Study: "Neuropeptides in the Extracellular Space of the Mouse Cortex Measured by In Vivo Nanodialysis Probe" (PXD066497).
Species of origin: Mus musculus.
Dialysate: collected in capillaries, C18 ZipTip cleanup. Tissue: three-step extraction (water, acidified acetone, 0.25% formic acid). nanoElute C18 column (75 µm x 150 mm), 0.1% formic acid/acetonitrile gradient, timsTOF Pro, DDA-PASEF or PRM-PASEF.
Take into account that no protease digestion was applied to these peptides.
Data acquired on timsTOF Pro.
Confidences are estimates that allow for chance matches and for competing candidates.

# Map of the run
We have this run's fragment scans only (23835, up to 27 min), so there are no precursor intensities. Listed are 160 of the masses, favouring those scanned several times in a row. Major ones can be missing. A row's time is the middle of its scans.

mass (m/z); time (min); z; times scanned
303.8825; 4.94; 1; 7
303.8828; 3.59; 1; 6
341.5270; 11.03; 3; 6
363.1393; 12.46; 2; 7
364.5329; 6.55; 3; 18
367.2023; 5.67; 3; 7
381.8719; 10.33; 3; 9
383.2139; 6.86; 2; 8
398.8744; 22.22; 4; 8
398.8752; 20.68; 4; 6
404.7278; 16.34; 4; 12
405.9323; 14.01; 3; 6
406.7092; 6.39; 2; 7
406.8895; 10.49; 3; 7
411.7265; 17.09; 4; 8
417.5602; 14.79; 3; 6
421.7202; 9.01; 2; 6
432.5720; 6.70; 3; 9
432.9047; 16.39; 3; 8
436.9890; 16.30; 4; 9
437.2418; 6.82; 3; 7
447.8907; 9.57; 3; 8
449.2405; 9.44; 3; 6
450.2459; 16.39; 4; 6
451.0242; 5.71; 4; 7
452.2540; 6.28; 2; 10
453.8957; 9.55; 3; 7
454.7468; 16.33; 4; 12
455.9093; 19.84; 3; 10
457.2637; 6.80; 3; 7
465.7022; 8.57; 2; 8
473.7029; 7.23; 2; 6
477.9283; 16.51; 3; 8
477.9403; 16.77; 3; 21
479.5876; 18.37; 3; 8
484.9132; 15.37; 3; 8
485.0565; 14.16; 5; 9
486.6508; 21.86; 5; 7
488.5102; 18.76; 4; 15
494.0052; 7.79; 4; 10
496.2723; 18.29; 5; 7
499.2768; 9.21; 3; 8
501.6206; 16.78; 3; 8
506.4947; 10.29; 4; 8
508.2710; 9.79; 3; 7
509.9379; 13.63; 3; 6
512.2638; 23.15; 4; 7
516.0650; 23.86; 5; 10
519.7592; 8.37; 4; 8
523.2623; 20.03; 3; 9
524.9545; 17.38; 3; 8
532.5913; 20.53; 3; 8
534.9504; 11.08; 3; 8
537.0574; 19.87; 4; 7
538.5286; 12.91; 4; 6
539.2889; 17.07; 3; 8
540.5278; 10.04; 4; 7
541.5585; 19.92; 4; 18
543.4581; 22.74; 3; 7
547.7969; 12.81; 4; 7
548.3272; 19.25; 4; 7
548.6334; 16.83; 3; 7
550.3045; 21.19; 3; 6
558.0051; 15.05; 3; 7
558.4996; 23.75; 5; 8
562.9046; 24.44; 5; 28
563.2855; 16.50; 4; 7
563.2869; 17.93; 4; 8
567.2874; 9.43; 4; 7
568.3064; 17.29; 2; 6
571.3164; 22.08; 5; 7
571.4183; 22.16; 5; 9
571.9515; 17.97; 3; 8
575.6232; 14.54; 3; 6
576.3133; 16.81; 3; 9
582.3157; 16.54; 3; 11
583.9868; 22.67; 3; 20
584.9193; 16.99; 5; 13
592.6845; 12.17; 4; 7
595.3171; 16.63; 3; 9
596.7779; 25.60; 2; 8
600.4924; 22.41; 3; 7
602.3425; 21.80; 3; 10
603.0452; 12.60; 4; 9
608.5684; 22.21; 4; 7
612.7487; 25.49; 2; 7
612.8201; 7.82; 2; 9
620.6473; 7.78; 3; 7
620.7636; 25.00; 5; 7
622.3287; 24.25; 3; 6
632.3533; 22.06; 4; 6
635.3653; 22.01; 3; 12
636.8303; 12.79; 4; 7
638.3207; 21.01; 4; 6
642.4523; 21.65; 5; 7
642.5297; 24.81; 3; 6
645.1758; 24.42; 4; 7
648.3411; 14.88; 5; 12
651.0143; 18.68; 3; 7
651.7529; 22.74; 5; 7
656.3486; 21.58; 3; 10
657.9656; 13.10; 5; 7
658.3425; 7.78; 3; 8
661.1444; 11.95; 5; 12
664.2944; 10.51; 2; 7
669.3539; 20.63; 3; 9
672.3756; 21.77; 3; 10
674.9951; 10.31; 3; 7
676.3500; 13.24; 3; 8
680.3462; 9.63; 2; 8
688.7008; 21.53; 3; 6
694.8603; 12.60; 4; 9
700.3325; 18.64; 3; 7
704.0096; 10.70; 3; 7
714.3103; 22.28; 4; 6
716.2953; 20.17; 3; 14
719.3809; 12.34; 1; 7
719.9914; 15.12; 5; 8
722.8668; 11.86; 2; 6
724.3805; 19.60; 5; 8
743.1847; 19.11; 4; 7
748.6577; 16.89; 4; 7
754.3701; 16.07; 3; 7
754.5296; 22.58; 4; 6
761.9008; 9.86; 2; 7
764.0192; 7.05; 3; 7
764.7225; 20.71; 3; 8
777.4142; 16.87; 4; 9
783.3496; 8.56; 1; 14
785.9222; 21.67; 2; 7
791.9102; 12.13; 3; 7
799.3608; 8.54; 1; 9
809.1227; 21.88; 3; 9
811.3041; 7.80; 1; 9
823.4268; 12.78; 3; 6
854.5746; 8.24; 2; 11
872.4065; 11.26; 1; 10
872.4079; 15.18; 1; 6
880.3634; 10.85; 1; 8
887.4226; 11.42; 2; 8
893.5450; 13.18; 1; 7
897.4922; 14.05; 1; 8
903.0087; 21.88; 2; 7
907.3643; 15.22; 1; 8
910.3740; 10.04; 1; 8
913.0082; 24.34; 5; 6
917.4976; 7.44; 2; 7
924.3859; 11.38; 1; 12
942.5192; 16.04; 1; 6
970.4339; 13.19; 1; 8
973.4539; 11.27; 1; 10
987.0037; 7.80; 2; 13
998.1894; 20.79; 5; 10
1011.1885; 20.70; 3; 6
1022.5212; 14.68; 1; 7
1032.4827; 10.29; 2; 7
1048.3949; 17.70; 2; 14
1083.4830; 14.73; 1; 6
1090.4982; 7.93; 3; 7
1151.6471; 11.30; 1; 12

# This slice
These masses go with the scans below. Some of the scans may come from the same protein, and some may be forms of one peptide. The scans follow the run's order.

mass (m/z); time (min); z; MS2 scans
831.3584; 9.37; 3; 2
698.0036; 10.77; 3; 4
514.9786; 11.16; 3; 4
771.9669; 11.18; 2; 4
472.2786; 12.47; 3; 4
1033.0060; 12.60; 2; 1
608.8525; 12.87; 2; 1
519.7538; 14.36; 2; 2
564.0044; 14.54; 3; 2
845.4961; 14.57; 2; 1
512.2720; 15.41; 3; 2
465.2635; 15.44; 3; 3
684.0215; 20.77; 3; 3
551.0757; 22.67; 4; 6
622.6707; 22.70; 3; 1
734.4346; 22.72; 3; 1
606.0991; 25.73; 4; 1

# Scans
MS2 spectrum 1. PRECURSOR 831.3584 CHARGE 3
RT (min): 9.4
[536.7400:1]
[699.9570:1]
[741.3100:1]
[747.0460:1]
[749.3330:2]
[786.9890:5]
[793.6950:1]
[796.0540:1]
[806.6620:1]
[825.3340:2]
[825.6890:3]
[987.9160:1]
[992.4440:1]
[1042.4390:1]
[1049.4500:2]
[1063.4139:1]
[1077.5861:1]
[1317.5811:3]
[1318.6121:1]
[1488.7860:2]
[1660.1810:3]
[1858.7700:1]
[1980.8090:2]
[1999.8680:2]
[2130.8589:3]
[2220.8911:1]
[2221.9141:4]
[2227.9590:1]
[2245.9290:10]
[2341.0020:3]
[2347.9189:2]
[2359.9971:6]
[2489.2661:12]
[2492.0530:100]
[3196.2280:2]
Matched peaks:
| m/z | ion |
|---|---|
| 1318.6121 | y12 |
| 1858.7700 | y17 |
| 1999.8680 | b19 |
| 2245.9290 | b21 +MD |
| 2227.9590 | b21-H2O |
| 2341.0020 | b22-H2O |
| 825.6890 | parent-NH3³⁺ |
| 2492.0530 | parent |
Proposed peptide: AEAPHQNGECHPNEKGSVNMDLD (prob. 0.60)
Protein: Heat shock protein 105 kDa (Hsph1, Q61699), if the peptide is right

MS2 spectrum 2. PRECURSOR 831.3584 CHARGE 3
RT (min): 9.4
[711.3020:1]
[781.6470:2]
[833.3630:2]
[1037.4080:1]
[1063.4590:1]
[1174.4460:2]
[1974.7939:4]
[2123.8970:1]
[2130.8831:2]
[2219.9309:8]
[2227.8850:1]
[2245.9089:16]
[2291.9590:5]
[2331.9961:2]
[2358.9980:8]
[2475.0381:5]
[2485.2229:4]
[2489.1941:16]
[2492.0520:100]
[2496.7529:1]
Matched peaks:
| m/z | ion |
|---|---|
| 2123.8970 | y19 |
| 2291.9590 | y21 +AP |
| 1037.4080 | b10 |
| 1174.4460 | b11 +H |
| 2130.8831 | b20 |
| 2245.9089 | b21 +D |
| 2358.9980 | b22 +L |
| 2227.8850 | b21-H2O |
Proposed peptide: AEAPHQNGECHPNEKGSVNMDLD (prob. 0.90)
Protein: Heat shock protein 105 kDa (Hsph1, Q61699)

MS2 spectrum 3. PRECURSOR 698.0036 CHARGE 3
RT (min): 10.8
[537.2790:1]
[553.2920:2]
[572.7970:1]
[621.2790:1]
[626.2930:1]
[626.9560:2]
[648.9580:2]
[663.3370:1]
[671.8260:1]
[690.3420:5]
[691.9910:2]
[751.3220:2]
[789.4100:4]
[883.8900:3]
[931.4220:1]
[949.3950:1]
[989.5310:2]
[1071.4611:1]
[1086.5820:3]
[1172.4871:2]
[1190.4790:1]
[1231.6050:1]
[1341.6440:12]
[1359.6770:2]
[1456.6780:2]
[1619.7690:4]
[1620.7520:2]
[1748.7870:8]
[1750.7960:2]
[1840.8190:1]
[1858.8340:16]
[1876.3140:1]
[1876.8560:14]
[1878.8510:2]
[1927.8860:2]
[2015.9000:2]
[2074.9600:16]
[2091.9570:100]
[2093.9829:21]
Matched peaks: no ion series assigned
Proposed peptide: unidentified

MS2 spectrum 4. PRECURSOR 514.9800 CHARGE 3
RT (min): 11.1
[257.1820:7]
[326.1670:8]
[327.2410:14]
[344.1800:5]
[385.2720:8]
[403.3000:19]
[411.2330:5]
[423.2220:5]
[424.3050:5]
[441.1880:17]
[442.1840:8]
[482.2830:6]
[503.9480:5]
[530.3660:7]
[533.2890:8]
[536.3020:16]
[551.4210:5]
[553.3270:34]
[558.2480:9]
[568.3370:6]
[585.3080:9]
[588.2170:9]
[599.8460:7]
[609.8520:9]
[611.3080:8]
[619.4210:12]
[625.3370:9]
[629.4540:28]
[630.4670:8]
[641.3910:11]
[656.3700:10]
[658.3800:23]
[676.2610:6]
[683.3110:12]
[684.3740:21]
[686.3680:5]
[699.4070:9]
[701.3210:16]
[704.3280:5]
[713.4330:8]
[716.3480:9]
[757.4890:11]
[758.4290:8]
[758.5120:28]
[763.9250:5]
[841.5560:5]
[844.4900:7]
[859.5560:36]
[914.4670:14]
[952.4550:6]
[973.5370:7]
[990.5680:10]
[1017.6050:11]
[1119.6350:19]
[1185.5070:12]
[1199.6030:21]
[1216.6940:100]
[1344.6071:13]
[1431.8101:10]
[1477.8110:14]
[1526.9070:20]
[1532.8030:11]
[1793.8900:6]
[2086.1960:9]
Matched peaks:
| m/z | ion |
|---|---|
| 403.3000 | y3 +KKK |
| 758.5120 | y6 +EIL |
| 859.5560 | y7 +T |
| 1119.6350 | y9 +EM |
| 1216.6940 | y10 +P |
| 658.3800 | y11²⁺ +V |
| 327.2410 | b3 +KVV |
| 553.3270 | b5 +PE |
| 684.3740 | b6 +M |
| 914.4670 | b8 +TE |
| 841.5560 | y7-H2O |
| 599.8460 | y10-H2O²⁺ |
| 699.4070 | y12-NH3²⁺ |
| 536.3020 | b5-NH3 |
| 326.1670 | int(VPE) |
| 344.1800 | int(TEI) |
Proposed peptide: KVVPEMTEILKKK (prob. 0.99)
Protein: Electron transfer flavoprotein subunit alpha, mitochondrial (Etfa, Q99LC5)

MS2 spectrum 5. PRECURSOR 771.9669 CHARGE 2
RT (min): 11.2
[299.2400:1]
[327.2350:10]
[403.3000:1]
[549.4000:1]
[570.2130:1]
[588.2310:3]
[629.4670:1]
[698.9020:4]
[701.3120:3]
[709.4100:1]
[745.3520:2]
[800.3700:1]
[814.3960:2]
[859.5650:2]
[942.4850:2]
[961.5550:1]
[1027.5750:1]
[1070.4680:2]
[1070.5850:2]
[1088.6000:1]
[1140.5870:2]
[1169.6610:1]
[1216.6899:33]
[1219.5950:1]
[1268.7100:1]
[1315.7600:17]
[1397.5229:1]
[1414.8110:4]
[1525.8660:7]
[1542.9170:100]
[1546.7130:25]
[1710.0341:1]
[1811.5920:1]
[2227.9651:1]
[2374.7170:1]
The same neutral mass as scan 4, in a different charge state and at about the same time. The peaks in common include scan 4's b3, y3, y7 and y10.
Matched peaks:
| m/z | ion |
|---|---|
| 403.3000 | y3 +KKK |
| 629.4670 | y5 +IL |
| 859.5650 | y7 +TE |
| 1216.6899 | y10 +PEM |
| 1315.7600 | y11 +V |
| 1414.8110 | y12 +V |
| 327.2350 | b3 +KVV |
| 1268.7100 | b11 |
| 698.9020 | b12²⁺ +K |
| 299.2400 | a3 |
| 1542.9170 | parent |
| 588.2310 | int(PEMTE) |
| 701.3120 | int(PEMTEI) |
Proposed peptide: KVVPEMTEILKKK (prob. 0.99)
Protein: Electron transfer flavoprotein subunit alpha, mitochondrial (Etfa, Q99LC5)

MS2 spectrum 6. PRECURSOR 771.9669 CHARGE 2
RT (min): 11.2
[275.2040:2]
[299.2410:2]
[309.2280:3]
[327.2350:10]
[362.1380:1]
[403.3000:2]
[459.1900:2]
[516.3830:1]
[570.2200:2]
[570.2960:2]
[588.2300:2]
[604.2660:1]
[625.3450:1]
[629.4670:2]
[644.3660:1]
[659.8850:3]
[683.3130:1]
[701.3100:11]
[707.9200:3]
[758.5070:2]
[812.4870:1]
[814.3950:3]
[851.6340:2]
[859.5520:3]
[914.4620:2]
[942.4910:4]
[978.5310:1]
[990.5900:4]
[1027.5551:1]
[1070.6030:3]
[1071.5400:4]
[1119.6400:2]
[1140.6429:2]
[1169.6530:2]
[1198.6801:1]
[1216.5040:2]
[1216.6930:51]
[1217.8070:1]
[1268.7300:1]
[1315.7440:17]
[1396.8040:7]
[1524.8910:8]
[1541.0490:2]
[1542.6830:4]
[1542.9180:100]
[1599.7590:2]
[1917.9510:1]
The same precursor as scan 5 and at about the same time. Recurring here: that scan's b3, b11, y3, y5, y7, y10 and y11.
Matched peaks:
| m/z | ion |
|---|---|
| 275.2040 | y2 +KK |
| 403.3000 | y3 +K |
| 516.3830 | y4 +L |
| 629.4670 | y5 +I |
| 758.5070 | y6 +E |
| 859.5520 | y7 +T |
| 990.5900 | y8 +M |
| 1119.6400 | y9 +E |
| 1216.6930 | y10 +P |
| 1315.7440 | y11 +V |
| 707.9200 | y12²⁺ +V |
| 327.2350 | b3 +KVV |
| 914.4620 | b8 |
| 1027.5551 | b9 +I |
| 1140.6429 | b10 +L |
| 1268.7300 | b11 +K |
| 1396.8040 | b12 +K |
| 1198.6801 | y10-H2O |
| 309.2280 | b3-H2O |
| 299.2410 | a3 |
| 1542.9180 | parent |
| 362.1380 | int(EMT) |
| 459.1900 | int(PEMT) |
| 588.2300 | int(PEMTE) |
| 701.3100 | int(PEMTEI) |
Proposed peptide: KVVPEMTEILKKK (prob. 0.99)
Protein: Electron transfer flavoprotein subunit alpha, mitochondrial (Etfa, Q99LC5)

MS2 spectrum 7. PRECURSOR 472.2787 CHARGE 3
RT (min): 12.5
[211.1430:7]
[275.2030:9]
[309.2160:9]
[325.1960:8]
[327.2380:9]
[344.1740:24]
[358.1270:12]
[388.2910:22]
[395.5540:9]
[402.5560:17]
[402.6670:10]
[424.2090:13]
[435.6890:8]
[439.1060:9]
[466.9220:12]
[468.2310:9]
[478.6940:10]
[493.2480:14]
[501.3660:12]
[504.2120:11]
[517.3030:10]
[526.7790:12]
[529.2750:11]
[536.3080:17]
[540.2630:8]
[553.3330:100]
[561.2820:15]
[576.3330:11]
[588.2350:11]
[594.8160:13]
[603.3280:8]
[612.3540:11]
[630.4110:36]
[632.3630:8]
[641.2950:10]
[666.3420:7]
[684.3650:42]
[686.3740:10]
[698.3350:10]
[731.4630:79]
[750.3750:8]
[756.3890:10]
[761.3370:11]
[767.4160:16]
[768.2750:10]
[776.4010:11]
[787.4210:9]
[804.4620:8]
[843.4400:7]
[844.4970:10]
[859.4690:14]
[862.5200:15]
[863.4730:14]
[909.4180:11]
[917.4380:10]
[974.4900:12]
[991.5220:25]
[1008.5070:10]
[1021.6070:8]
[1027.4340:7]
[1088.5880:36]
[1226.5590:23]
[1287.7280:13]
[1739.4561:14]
Compared with scan 4, this peptide measures about 128.10 Da lighter. Recurring here: that scan's b3, b5 and b6. Shifted by that mass: that scan's y3 to 275.2030 (y2 here), y6 to 630.4110 (y5 here), y7 to 731.4630 (y6 here), y9 to 991.5220 (y8 here), y10 to 1088.5880 (y9 here).
Matched peaks:
| m/z | ion |
|---|---|
| 275.2030 | y2 +KK |
| 388.2910 | y3 +L |
| 501.3660 | y4 +I |
| 630.4110 | y5 +E |
| 731.4630 | y6 +T |
| 862.5200 | y7 +M |
| 991.5220 | y8 +E |
| 1088.5880 | y9 +P |
| 327.2380 | b3 +KVV |
| 553.3330 | b5 +PE |
| 684.3650 | b6 +M |
| 844.4970 | y7-H2O |
| 211.1430 | b2-NH3 |
| 536.3080 | b5-NH3 |
| 767.4160 | b7-H2O |
Proposed peptide: KVVPEMTEILKK (prob. 0.99)
Protein: Electron transfer flavoprotein subunit alpha, mitochondrial (Etfa, Q99LC5)

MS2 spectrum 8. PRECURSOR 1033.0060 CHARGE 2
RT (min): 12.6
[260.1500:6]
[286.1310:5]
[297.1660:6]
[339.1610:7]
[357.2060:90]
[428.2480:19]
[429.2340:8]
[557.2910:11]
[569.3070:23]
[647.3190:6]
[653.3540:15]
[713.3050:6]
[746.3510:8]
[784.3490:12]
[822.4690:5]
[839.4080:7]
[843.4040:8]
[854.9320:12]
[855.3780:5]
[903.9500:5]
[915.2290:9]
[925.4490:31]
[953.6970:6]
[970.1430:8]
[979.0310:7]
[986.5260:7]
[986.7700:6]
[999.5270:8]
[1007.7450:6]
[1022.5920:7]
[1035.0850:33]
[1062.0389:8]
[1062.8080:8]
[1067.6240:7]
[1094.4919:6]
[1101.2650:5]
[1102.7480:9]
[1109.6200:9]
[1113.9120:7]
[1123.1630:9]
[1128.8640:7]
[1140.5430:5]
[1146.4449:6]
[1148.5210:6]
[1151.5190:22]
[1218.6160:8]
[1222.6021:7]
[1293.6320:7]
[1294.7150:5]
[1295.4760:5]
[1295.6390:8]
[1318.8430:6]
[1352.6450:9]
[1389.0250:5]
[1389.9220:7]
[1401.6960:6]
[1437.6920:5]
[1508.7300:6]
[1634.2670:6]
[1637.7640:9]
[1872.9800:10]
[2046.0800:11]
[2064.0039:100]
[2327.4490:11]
Matched peaks:
| m/z | ion |
|---|---|
| 357.2060 | y3 +PLQ |
| 428.2480 | y4 +A |
| 557.2910 | y5 +E |
| 843.4040 | y9 |
| 1140.5430 | y12 +PEA |
| 854.9320 | y19²⁺ |
| 653.3540 | b7 |
| 1222.6021 | b14 |
| 1293.6320 | b15 +A |
| 647.3190 | b15²⁺ |
| 1437.6920 | b17 +GS |
| 1508.7300 | b18 +A |
| 1637.7640 | b19 +E |
| 339.1610 | b4-H2O |
| 746.3510 | b18-NH3²⁺ |
Proposed peptide: [+42.0106]-AATAPKAGGSAPEAAGSAEAPLQ (prob. 0.90)
Protein: Mitochondrial import inner membrane translocase subunit Tim22 (Timm22, Q9CQ85)

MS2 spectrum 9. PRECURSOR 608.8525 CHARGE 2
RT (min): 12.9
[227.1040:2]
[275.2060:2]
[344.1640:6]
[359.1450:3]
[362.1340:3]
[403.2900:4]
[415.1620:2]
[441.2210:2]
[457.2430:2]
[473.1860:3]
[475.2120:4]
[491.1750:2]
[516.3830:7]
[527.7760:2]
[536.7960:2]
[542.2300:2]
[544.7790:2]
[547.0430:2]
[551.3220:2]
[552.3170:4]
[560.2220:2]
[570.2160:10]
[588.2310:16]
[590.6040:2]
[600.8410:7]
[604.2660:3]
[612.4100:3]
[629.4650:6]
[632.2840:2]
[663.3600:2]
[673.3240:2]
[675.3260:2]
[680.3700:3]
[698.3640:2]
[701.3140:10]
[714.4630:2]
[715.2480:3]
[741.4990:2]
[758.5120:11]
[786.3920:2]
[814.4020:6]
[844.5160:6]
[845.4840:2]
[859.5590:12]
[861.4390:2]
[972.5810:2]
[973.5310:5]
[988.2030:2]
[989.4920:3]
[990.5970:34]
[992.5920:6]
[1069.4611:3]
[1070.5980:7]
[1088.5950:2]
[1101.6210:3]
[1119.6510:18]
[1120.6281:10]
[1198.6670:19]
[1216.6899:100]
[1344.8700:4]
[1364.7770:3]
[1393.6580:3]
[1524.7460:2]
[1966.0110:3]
Compared with scan 4, the neutral mass is about 326.23 Da lighter. The peaks in common include scan 4's y6, y7 and y9. Moved by the same mass: scan 4's b5 to 227.1040 (b2 here), b8 to 588.2310 (b5 here).
Matched peaks:
| m/z | ion |
|---|---|
| 275.2060 | y2 +KK |
| 516.3830 | y4 +LK |
| 629.4650 | y5 +I |
| 758.5120 | y6 +E |
| 859.5590 | y7 +T |
| 990.5970 | y8 +M |
| 1119.6510 | y9 +E |
| 227.1040 | b2 +PE |
| 588.2310 | b5 +MTE |
| 701.3140 | b6 +I |
| 814.4020 | b7 +L |
| 1070.5980 | b9 +KK |
| 741.4990 | y6-NH3 |
| 972.5810 | y8-H2O |
| 1101.6210 | y9-H2O |
| 551.3220 | y9-H2O²⁺ |
| 570.2160 | b5-H2O |
| 673.3240 | a6 |
| 1216.6899 | parent |
| 362.1340 | int(EMT) |
Proposed peptide: PEMTEILKKK (prob. 0.99)
Protein: Electron transfer flavoprotein subunit alpha, mitochondrial (Etfa, Q99LC5)

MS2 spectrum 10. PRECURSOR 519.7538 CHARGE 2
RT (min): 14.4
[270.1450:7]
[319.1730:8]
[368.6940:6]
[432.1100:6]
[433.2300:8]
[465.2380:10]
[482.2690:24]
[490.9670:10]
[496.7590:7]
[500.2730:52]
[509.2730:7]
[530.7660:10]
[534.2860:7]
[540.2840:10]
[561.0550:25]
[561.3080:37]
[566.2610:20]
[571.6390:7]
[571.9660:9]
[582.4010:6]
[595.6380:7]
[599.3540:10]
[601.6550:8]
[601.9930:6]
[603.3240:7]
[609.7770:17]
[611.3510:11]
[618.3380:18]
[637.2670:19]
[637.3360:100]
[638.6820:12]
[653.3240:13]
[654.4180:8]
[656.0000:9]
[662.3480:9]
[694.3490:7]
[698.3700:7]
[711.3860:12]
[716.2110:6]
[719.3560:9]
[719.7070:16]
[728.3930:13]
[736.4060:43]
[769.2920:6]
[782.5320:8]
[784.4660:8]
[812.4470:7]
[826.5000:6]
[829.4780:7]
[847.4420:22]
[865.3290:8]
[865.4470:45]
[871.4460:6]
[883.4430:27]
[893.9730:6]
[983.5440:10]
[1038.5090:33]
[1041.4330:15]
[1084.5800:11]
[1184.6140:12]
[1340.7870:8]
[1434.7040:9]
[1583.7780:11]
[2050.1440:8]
Matched peaks:
| m/z | ion |
|---|---|
| 540.2840 | y4 |
| 637.3360 | y5 +P |
| 319.1730 | y5²⁺ |
| 736.4060 | y6 +V |
| 865.4470 | y7 +E |
| 433.2300 | y7²⁺ |
| 883.4430 | b7 |
| 847.4420 | y7-H2O |
| 482.2690 | int(EVPR) |
Proposed peptide: [+42.0106]-MEVPRLDH (prob. 0.99)
Protein: Phytanoyl-CoA hydroxylase-interacting protein-like (Phyhipl, Q8BGT8)

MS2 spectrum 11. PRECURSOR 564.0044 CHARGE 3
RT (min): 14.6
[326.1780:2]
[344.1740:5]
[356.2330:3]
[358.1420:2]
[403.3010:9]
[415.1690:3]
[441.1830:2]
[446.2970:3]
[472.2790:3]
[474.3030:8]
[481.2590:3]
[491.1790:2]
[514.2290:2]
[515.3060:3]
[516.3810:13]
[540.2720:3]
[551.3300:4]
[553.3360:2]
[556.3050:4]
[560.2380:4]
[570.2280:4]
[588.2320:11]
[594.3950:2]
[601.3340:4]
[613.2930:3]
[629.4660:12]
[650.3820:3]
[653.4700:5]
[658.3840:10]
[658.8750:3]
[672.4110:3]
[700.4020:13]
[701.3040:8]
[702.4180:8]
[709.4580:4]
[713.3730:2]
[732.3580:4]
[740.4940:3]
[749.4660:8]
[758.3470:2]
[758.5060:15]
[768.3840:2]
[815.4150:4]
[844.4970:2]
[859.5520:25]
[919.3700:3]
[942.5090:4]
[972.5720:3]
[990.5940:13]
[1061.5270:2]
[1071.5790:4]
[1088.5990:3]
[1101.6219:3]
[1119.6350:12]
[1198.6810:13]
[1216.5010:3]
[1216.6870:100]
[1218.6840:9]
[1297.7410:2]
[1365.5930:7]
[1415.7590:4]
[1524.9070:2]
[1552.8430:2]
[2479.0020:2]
Against scan 5, the neutral mass is about 147.07 Da heavier. Recurring here: that scan's y3, y5, y7 and y10. Moved by the same mass: scan 5's b3 to 474.3030 (b4 here).
Matched peaks:
| m/z | ion |
|---|---|
| 403.3010 | y3 +KKK |
| 516.3810 | y4 +L |
| 629.4660 | y5 +I |
| 758.5060 | y6 +E |
| 859.5520 | y7 +T |
| 990.5940 | y8 +M |
| 1119.6350 | y9 +E |
| 1216.6870 | y10 +P |
| 658.3840 | y11²⁺ +V |
| 472.2790 | y12³⁺ +V |
| 474.3030 | b4 |
| 700.4020 | b6 +PE |
| 1061.5270 | b9 +MTE |
| 740.4940 | y6-H2O |
| 972.5720 | y8-H2O |
| 1101.6219 | y9-H2O |
| 1198.6810 | y10-H2O |
| 1297.7410 | y11-H2O |
| 1524.9070 | y13-H2O |
| 358.1420 | int(PEM) |
| 491.1790 | int(EMTE) |
| 588.2320 | int(PEMTE) |
Proposed peptide: FKVVPEMTEILKKK (prob. 0.99)
Protein: Electron transfer flavoprotein subunit alpha, mitochondrial (Etfa, Q99LC5)

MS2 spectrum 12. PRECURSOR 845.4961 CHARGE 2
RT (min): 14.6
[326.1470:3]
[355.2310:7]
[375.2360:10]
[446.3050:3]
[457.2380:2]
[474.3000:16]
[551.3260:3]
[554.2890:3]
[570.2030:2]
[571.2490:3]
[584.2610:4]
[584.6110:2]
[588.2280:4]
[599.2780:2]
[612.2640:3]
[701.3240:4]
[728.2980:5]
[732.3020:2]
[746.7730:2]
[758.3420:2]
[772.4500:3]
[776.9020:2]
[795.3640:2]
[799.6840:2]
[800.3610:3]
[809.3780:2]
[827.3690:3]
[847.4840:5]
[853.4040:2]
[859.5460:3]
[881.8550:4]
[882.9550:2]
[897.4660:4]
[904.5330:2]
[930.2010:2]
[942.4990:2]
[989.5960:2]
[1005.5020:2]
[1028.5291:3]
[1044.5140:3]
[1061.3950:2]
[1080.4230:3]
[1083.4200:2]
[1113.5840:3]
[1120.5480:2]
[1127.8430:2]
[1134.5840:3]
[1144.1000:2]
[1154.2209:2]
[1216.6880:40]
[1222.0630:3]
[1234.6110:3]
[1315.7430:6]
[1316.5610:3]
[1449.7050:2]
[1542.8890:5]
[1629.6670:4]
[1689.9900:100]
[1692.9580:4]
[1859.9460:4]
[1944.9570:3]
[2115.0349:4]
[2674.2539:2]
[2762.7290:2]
The same neutral mass as scan 11, at another charge and at about the same time. Shared peaks include that scan's b4, y7 and y10.
Matched peaks:
| m/z | ion |
|---|---|
| 859.5460 | y7 |
| 1216.6880 | y10 +PEM |
| 1315.7430 | y11 +V |
| 1542.8890 | y13 +KV |
| 375.2360 | b3 +FKV |
| 474.3000 | b4 +V |
| 772.4500 | b13²⁺ |
| 551.3260 | y9-H2O²⁺ |
| 1044.5140 | b9-NH3 |
| 446.3050 | a4 |
| 588.2280 | int(PEMTE) |
Proposed peptide: FKVVPEMTEILKKK (prob. 0.90)
Protein: Electron transfer flavoprotein subunit alpha, mitochondrial (Etfa, Q99LC5)

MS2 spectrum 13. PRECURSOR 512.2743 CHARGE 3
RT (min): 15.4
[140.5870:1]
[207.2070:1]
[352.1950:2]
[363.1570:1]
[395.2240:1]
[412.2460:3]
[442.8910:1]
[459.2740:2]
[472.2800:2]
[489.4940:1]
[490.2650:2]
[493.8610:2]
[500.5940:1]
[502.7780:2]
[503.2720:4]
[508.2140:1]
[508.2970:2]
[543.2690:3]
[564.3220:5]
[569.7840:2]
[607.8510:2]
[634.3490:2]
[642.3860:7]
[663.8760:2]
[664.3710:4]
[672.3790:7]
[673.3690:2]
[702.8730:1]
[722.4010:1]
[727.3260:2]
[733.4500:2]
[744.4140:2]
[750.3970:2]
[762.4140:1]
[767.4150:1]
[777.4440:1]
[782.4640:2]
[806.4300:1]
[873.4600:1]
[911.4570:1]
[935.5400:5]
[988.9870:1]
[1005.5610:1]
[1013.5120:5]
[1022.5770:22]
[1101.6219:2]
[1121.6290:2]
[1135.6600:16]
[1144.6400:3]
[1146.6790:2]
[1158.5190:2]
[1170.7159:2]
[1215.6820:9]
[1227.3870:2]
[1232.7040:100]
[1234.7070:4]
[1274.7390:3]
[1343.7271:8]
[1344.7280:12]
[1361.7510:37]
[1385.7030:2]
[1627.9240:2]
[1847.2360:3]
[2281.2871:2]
Matched peaks:
| m/z | ion |
|---|---|
| 472.2800 | y4 |
| 642.3860 | y6 +GL |
| 935.5400 | y8 +HR |
| 1022.5770 | y9 +S |
| 1135.6600 | y10 +L |
| 1232.7040 | y11 +P |
| 1361.7510 | y12 +E |
| 459.2740 | y8-H2O²⁺ |
| 1005.5610 | y9-NH3 |
| 502.7780 | y9-H2O²⁺ |
| 503.2720 | y9-NH3²⁺ |
| 1215.6820 | y11-NH3 |
| 607.8510 | y11-H2O²⁺ |
| 1343.7271 | y12-H2O |
| 1344.7280 | y12-NH3 |
| 672.3790 | y12-H2O²⁺ |
Proposed peptide: [+42.0106]-MEPLSHRGLPRLS (prob. 0.99)
Protein: Active breakpoint cluster region-related protein (Abr, Q5SSL4)

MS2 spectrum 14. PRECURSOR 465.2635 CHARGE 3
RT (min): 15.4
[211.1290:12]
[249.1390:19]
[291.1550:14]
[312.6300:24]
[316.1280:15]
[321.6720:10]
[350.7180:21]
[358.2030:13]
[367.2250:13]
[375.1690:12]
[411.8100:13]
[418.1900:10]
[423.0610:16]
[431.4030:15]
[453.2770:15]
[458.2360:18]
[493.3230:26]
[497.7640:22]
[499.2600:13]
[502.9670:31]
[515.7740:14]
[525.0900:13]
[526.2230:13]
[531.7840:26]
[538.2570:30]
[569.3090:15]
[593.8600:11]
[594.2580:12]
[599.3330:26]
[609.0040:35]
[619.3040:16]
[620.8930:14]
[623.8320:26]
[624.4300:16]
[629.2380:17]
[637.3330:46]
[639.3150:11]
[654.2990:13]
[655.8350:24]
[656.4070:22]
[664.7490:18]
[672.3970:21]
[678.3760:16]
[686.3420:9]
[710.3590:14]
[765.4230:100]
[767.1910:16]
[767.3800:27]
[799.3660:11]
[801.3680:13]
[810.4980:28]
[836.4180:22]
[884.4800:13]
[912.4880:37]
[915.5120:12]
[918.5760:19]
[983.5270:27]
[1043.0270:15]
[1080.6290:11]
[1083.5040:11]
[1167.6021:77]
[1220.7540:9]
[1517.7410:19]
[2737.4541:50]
Matched peaks:
| m/z | ion |
|---|---|
| 538.2570 | y4 |
| 637.3330 | y5 +V |
| 765.4230 | y6 +K |
| 912.4880 | y7 +F |
| 983.5270 | y8 +A |
| 1167.6021 | y10 +SP |
| 531.7840 | y9-H2O²⁺ |
Proposed peptide: ILSPAFKVREFS (prob. 0.98)
Protein: Heat shock protein 105 kDa (Hsph1, Q61699) (or a close relative)

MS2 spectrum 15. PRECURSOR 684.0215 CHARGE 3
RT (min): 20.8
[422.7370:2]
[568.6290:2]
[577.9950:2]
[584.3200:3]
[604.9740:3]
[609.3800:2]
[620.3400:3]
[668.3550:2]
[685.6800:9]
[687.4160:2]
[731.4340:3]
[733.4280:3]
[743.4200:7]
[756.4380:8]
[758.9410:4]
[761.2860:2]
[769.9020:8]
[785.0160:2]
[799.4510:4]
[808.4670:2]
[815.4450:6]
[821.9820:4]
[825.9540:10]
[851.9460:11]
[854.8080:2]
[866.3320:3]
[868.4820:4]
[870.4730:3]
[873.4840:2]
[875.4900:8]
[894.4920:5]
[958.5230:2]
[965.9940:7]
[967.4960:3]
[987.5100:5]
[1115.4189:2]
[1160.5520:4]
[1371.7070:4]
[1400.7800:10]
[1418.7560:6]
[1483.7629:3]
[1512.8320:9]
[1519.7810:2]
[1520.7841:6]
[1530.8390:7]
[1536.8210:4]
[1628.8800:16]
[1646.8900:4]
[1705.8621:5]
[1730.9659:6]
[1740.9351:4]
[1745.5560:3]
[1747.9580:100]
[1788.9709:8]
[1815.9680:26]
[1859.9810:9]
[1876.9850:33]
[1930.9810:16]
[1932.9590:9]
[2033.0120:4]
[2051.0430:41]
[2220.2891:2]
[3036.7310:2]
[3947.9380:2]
Against scan 13, the neutral mass is about 515.24 Da heavier. Shifted by that mass: scan 13's y4 to 987.5100 (y8 here), y11 to 1747.9580 (y15 here), y12 to 1876.9850 (y16 here).
Matched peaks:
| m/z | ion |
|---|---|
| 987.5100 | y8 |
| 825.9540 | y14²⁺ |
| 1747.9580 | y15 +P |
| 1876.9850 | y16 +E |
| 851.9460 | b14²⁺ |
| 1815.9680 | b15 +I |
| 1930.9810 | b16 +D |
| 965.9940 | b16²⁺ |
| 1519.7810 | y13-H2O |
| 1520.7841 | y13-NH3 |
| 1730.9659 | y15-NH3 |
| 1859.9810 | y16-NH3 |
Proposed peptide: [+42.0106]-MEPLSHRGLPRLSWIDT (prob. 0.90)
Protein: Active breakpoint cluster region-related protein (Abr, Q5SSL4)

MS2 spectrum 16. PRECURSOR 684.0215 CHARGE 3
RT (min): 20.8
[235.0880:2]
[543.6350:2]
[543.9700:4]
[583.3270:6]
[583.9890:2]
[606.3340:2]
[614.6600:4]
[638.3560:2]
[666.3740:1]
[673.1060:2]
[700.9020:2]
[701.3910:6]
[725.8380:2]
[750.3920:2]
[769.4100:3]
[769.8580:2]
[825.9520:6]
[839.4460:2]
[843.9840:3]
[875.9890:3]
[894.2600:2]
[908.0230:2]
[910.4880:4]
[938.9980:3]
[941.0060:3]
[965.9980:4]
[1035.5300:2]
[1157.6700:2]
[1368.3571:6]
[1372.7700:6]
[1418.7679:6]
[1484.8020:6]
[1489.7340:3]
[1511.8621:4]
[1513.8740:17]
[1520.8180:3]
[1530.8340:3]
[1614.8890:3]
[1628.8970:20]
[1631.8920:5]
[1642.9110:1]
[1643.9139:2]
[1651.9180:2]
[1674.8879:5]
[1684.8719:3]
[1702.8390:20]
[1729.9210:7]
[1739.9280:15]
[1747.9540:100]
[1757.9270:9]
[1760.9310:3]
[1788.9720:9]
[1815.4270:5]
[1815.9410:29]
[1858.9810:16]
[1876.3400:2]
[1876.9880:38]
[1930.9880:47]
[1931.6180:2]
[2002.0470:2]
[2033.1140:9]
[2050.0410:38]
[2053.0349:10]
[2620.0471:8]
The same precursor as scan 15 and at about the same time. The peaks in common include scan 15's b15, b16, b16²⁺, y14²⁺, y15 and y16.
Matched peaks:
| m/z | ion |
|---|---|
| 235.0880 | y2 +DT |
| 769.4100 | y13²⁺ |
| 825.9520 | y14²⁺ +L |
| 1747.9540 | y15 +P |
| 1876.9880 | y16 +E |
| 938.9980 | y16²⁺ |
| 1815.9410 | b15 |
| 1930.9880 | b16 +D |
| 965.9980 | b16²⁺ |
| 1729.9210 | y15-H2O |
| 1858.9810 | y16-H2O |
| 750.3920 | b13-NH3²⁺ |
| 1684.8719 | b14-H2O |
| 2050.0410 | parent |
Proposed peptide: [+42.0106]-MEPLSHRGLPRLSWIDT (prob. 0.90)
Protein: Active breakpoint cluster region-related protein (Abr, Q5SSL4)

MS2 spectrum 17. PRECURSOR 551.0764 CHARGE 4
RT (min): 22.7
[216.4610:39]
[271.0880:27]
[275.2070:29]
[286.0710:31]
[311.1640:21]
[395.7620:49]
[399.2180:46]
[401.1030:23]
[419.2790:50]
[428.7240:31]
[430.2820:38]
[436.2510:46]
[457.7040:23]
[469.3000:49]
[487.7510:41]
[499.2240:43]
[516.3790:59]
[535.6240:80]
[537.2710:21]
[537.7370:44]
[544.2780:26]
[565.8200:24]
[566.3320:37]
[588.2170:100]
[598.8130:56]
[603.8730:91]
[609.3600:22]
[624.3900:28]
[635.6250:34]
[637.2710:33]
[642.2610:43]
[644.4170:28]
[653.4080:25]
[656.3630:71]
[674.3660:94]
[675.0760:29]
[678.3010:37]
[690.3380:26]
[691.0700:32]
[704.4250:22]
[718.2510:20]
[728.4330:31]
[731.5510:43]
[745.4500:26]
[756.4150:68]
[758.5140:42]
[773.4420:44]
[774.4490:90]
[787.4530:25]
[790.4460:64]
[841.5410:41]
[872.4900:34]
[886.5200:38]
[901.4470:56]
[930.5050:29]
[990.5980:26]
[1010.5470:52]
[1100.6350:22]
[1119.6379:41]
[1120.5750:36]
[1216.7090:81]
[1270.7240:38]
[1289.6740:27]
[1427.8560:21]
Against scan 11, this peptide measures about 511.29 Da heavier. Shared peaks include scan 11's y4, y6, y8, y9 and y10.
Matched peaks:
| m/z | ion |
|---|---|
| 275.2070 | y2 +KK |
| 516.3790 | y4 +LK |
| 758.5140 | y6 +EI |
| 430.2820 | y7²⁺ +T |
| 990.5980 | y8 +M |
| 1119.6379 | y9 +E |
| 1216.7090 | y10 +P |
| 399.2180 | b4 |
| 841.5410 | y7-H2O |
Proposed peptide: IVADLFKVVPEMTEILKKK (prob. 0.90)
Protein: Electron transfer flavoprotein subunit alpha, mitochondrial (Etfa, Q99LC5)

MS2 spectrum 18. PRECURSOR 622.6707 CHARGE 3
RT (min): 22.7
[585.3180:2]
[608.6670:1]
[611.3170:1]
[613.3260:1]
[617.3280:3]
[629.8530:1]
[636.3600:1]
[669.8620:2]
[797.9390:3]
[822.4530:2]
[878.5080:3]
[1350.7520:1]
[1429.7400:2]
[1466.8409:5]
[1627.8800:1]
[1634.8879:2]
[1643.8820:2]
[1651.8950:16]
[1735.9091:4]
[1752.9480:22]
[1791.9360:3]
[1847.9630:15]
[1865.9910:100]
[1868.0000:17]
Matched peaks:
| m/z | ion |
|---|---|
| 613.3260 | y10²⁺ |
| 669.8620 | y11²⁺ +L |
| 1466.8409 | y12 +K |
| 797.9390 | y13²⁺ +Q |
| 1651.8950 | y14 +G |
| 1752.9480 | y15 +T |
| 1643.8820 | b14 |
| 822.4530 | b14²⁺ |
| 1634.8879 | y14-NH3 |
| 1735.9091 | y15-NH3 |
| 1350.7520 | b12-NH3 |
| 1865.9910 | parent |
Proposed peptide: [+42.0106]-ATGQKLMRAIRVFEFG (prob. 0.90)
Protein: Quinone oxidoreductase (Cryz, P47199)

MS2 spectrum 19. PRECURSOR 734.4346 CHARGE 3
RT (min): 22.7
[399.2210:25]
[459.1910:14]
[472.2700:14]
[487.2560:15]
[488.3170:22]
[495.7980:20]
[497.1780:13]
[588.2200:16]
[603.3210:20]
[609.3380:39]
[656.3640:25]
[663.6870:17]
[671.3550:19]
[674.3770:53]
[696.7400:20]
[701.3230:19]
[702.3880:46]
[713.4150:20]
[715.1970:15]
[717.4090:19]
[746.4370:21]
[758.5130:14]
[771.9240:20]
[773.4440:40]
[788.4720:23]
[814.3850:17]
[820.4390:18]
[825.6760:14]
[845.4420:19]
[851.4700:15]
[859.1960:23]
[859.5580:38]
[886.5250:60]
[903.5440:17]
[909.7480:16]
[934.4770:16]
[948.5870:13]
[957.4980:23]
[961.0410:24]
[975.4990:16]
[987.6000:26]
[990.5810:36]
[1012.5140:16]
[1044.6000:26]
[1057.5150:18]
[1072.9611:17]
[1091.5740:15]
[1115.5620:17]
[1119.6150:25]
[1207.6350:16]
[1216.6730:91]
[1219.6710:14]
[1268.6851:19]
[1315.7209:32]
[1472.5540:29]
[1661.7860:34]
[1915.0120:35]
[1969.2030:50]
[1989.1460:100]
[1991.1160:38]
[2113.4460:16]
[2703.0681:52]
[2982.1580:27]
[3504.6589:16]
The same neutral mass as scan 17, at another charge and at about the same time. The peaks in common include that scan's b4, y6, y8 and y9.
Matched peaks:
| m/z | ion |
|---|---|
| 758.5130 | y6 |
| 859.5580 | y7 +T |
| 990.5810 | y8 +M |
| 495.7980 | y8²⁺ |
| 1119.6150 | y9 +E |
| 1216.6730 | y10 +P |
| 1989.1460 | y17 |
| 1044.6000 | y18²⁺ +V |
| 696.7400 | y18³⁺ |
| 399.2210 | b4 |
| 886.5250 | b8 |
| 488.3170 | int(LFKV) |
Proposed peptide: IVADLFKVVPEMTEILKKK (prob. 0.90)
Protein: Electron transfer flavoprotein subunit alpha, mitochondrial (Etfa, Q99LC5)

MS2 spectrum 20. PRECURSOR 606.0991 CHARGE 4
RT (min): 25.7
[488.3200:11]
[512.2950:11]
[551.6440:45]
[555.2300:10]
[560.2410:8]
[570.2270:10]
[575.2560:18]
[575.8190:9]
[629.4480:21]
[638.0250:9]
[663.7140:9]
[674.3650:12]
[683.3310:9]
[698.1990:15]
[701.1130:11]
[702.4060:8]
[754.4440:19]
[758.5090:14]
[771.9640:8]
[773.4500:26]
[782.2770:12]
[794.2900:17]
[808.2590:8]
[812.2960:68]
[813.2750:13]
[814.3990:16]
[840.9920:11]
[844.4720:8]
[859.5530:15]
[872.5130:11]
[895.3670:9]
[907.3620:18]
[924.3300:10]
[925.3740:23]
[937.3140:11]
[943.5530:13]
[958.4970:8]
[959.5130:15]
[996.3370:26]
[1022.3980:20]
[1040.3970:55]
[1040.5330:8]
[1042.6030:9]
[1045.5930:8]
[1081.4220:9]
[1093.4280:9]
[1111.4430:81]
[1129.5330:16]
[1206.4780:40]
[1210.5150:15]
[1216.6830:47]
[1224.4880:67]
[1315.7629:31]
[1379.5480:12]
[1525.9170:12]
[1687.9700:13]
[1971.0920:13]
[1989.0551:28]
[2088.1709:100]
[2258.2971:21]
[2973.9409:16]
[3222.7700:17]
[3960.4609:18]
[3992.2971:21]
Against scan 19, the neutral mass is about 220.09 Da heavier. Recurring here: scan 19's y6, y7 and y10.
Matched peaks:
| m/z | ion |
|---|---|
| 758.5090 | y6 |
| 859.5530 | y7 +T |
| 1216.6830 | y10 +PEM |
| 1315.7629 | y11 +V |
| 771.9640 | y13²⁺ +KV |
| 663.7140 | y17³⁺ |
| 2088.1709 | y18 +V |
| 2258.2971 | y20 +GI |
| 1971.0920 | y17-H2O |
Proposed peptide: YGIVADLFKVVPEMTEILKKK (prob. 0.90)
Protein: Electron transfer flavoprotein subunit alpha, mitochondrial (Etfa, Q99LC5)

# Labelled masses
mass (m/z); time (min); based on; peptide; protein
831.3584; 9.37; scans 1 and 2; AEAPHQNGECHPNEKGSVNMDLD; Hsph1
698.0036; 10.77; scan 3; unlabelled; -
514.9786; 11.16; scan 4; KVVPEMTEILKKK; Etfa
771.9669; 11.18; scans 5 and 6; KVVPEMTEILKKK; Etfa
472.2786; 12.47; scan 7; KVVPEMTEILKK; Etfa
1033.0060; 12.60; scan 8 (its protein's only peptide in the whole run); [+42.0106]-AATAPKAGGSAPEAAGSAEAPLQ; Timm22 (rests on one peptide)
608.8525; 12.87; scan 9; PEMTEILKKK; Etfa
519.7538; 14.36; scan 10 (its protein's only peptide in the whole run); [+42.0106]-MEVPRLDH; Phyhipl (rests on one peptide)
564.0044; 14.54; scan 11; FKVVPEMTEILKKK; Etfa
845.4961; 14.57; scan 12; FKVVPEMTEILKKK; Etfa
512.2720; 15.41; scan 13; [+42.0106]-MEPLSHRGLPRLS; Abr
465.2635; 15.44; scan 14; ILSPAFKVREFS; Hsph1 (or a close relative)
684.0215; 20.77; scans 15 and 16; [+42.0106]-MEPLSHRGLPRLSWIDT; Abr
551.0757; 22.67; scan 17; IVADLFKVVPEMTEILKKK; Etfa
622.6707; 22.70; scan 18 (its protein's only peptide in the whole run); [+42.0106]-ATGQKLMRAIRVFEFG; Cryz (rests on one peptide)
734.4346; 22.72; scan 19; IVADLFKVVPEMTEILKKK; Etfa
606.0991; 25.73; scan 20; YGIVADLFKVVPEMTEILKKK; Etfa

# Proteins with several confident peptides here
- Scans 2 and 14: 2 peptides of Heat shock protein 105 kDa (Hsph1, Q61699). These scans cover residues 382-393 and 836-858 of its 858 residues. 1 of the peptides could also come from a close relative. Scan 1 may belong here too.
- Scans 4, 5, 6, 7, 9, 11, 12, 17, 19 and 20: 6 peptides of Electron transfer flavoprotein subunit alpha, mitochondrial (Etfa, Q99LC5). These scans cover residues 313-333 of its 333 residues.
- Scans 13, 15 and 16: 2 peptides of Active breakpoint cluster region-related protein (Abr, Q5SSL4). These scans cover residues 1-17 of its 859 residues.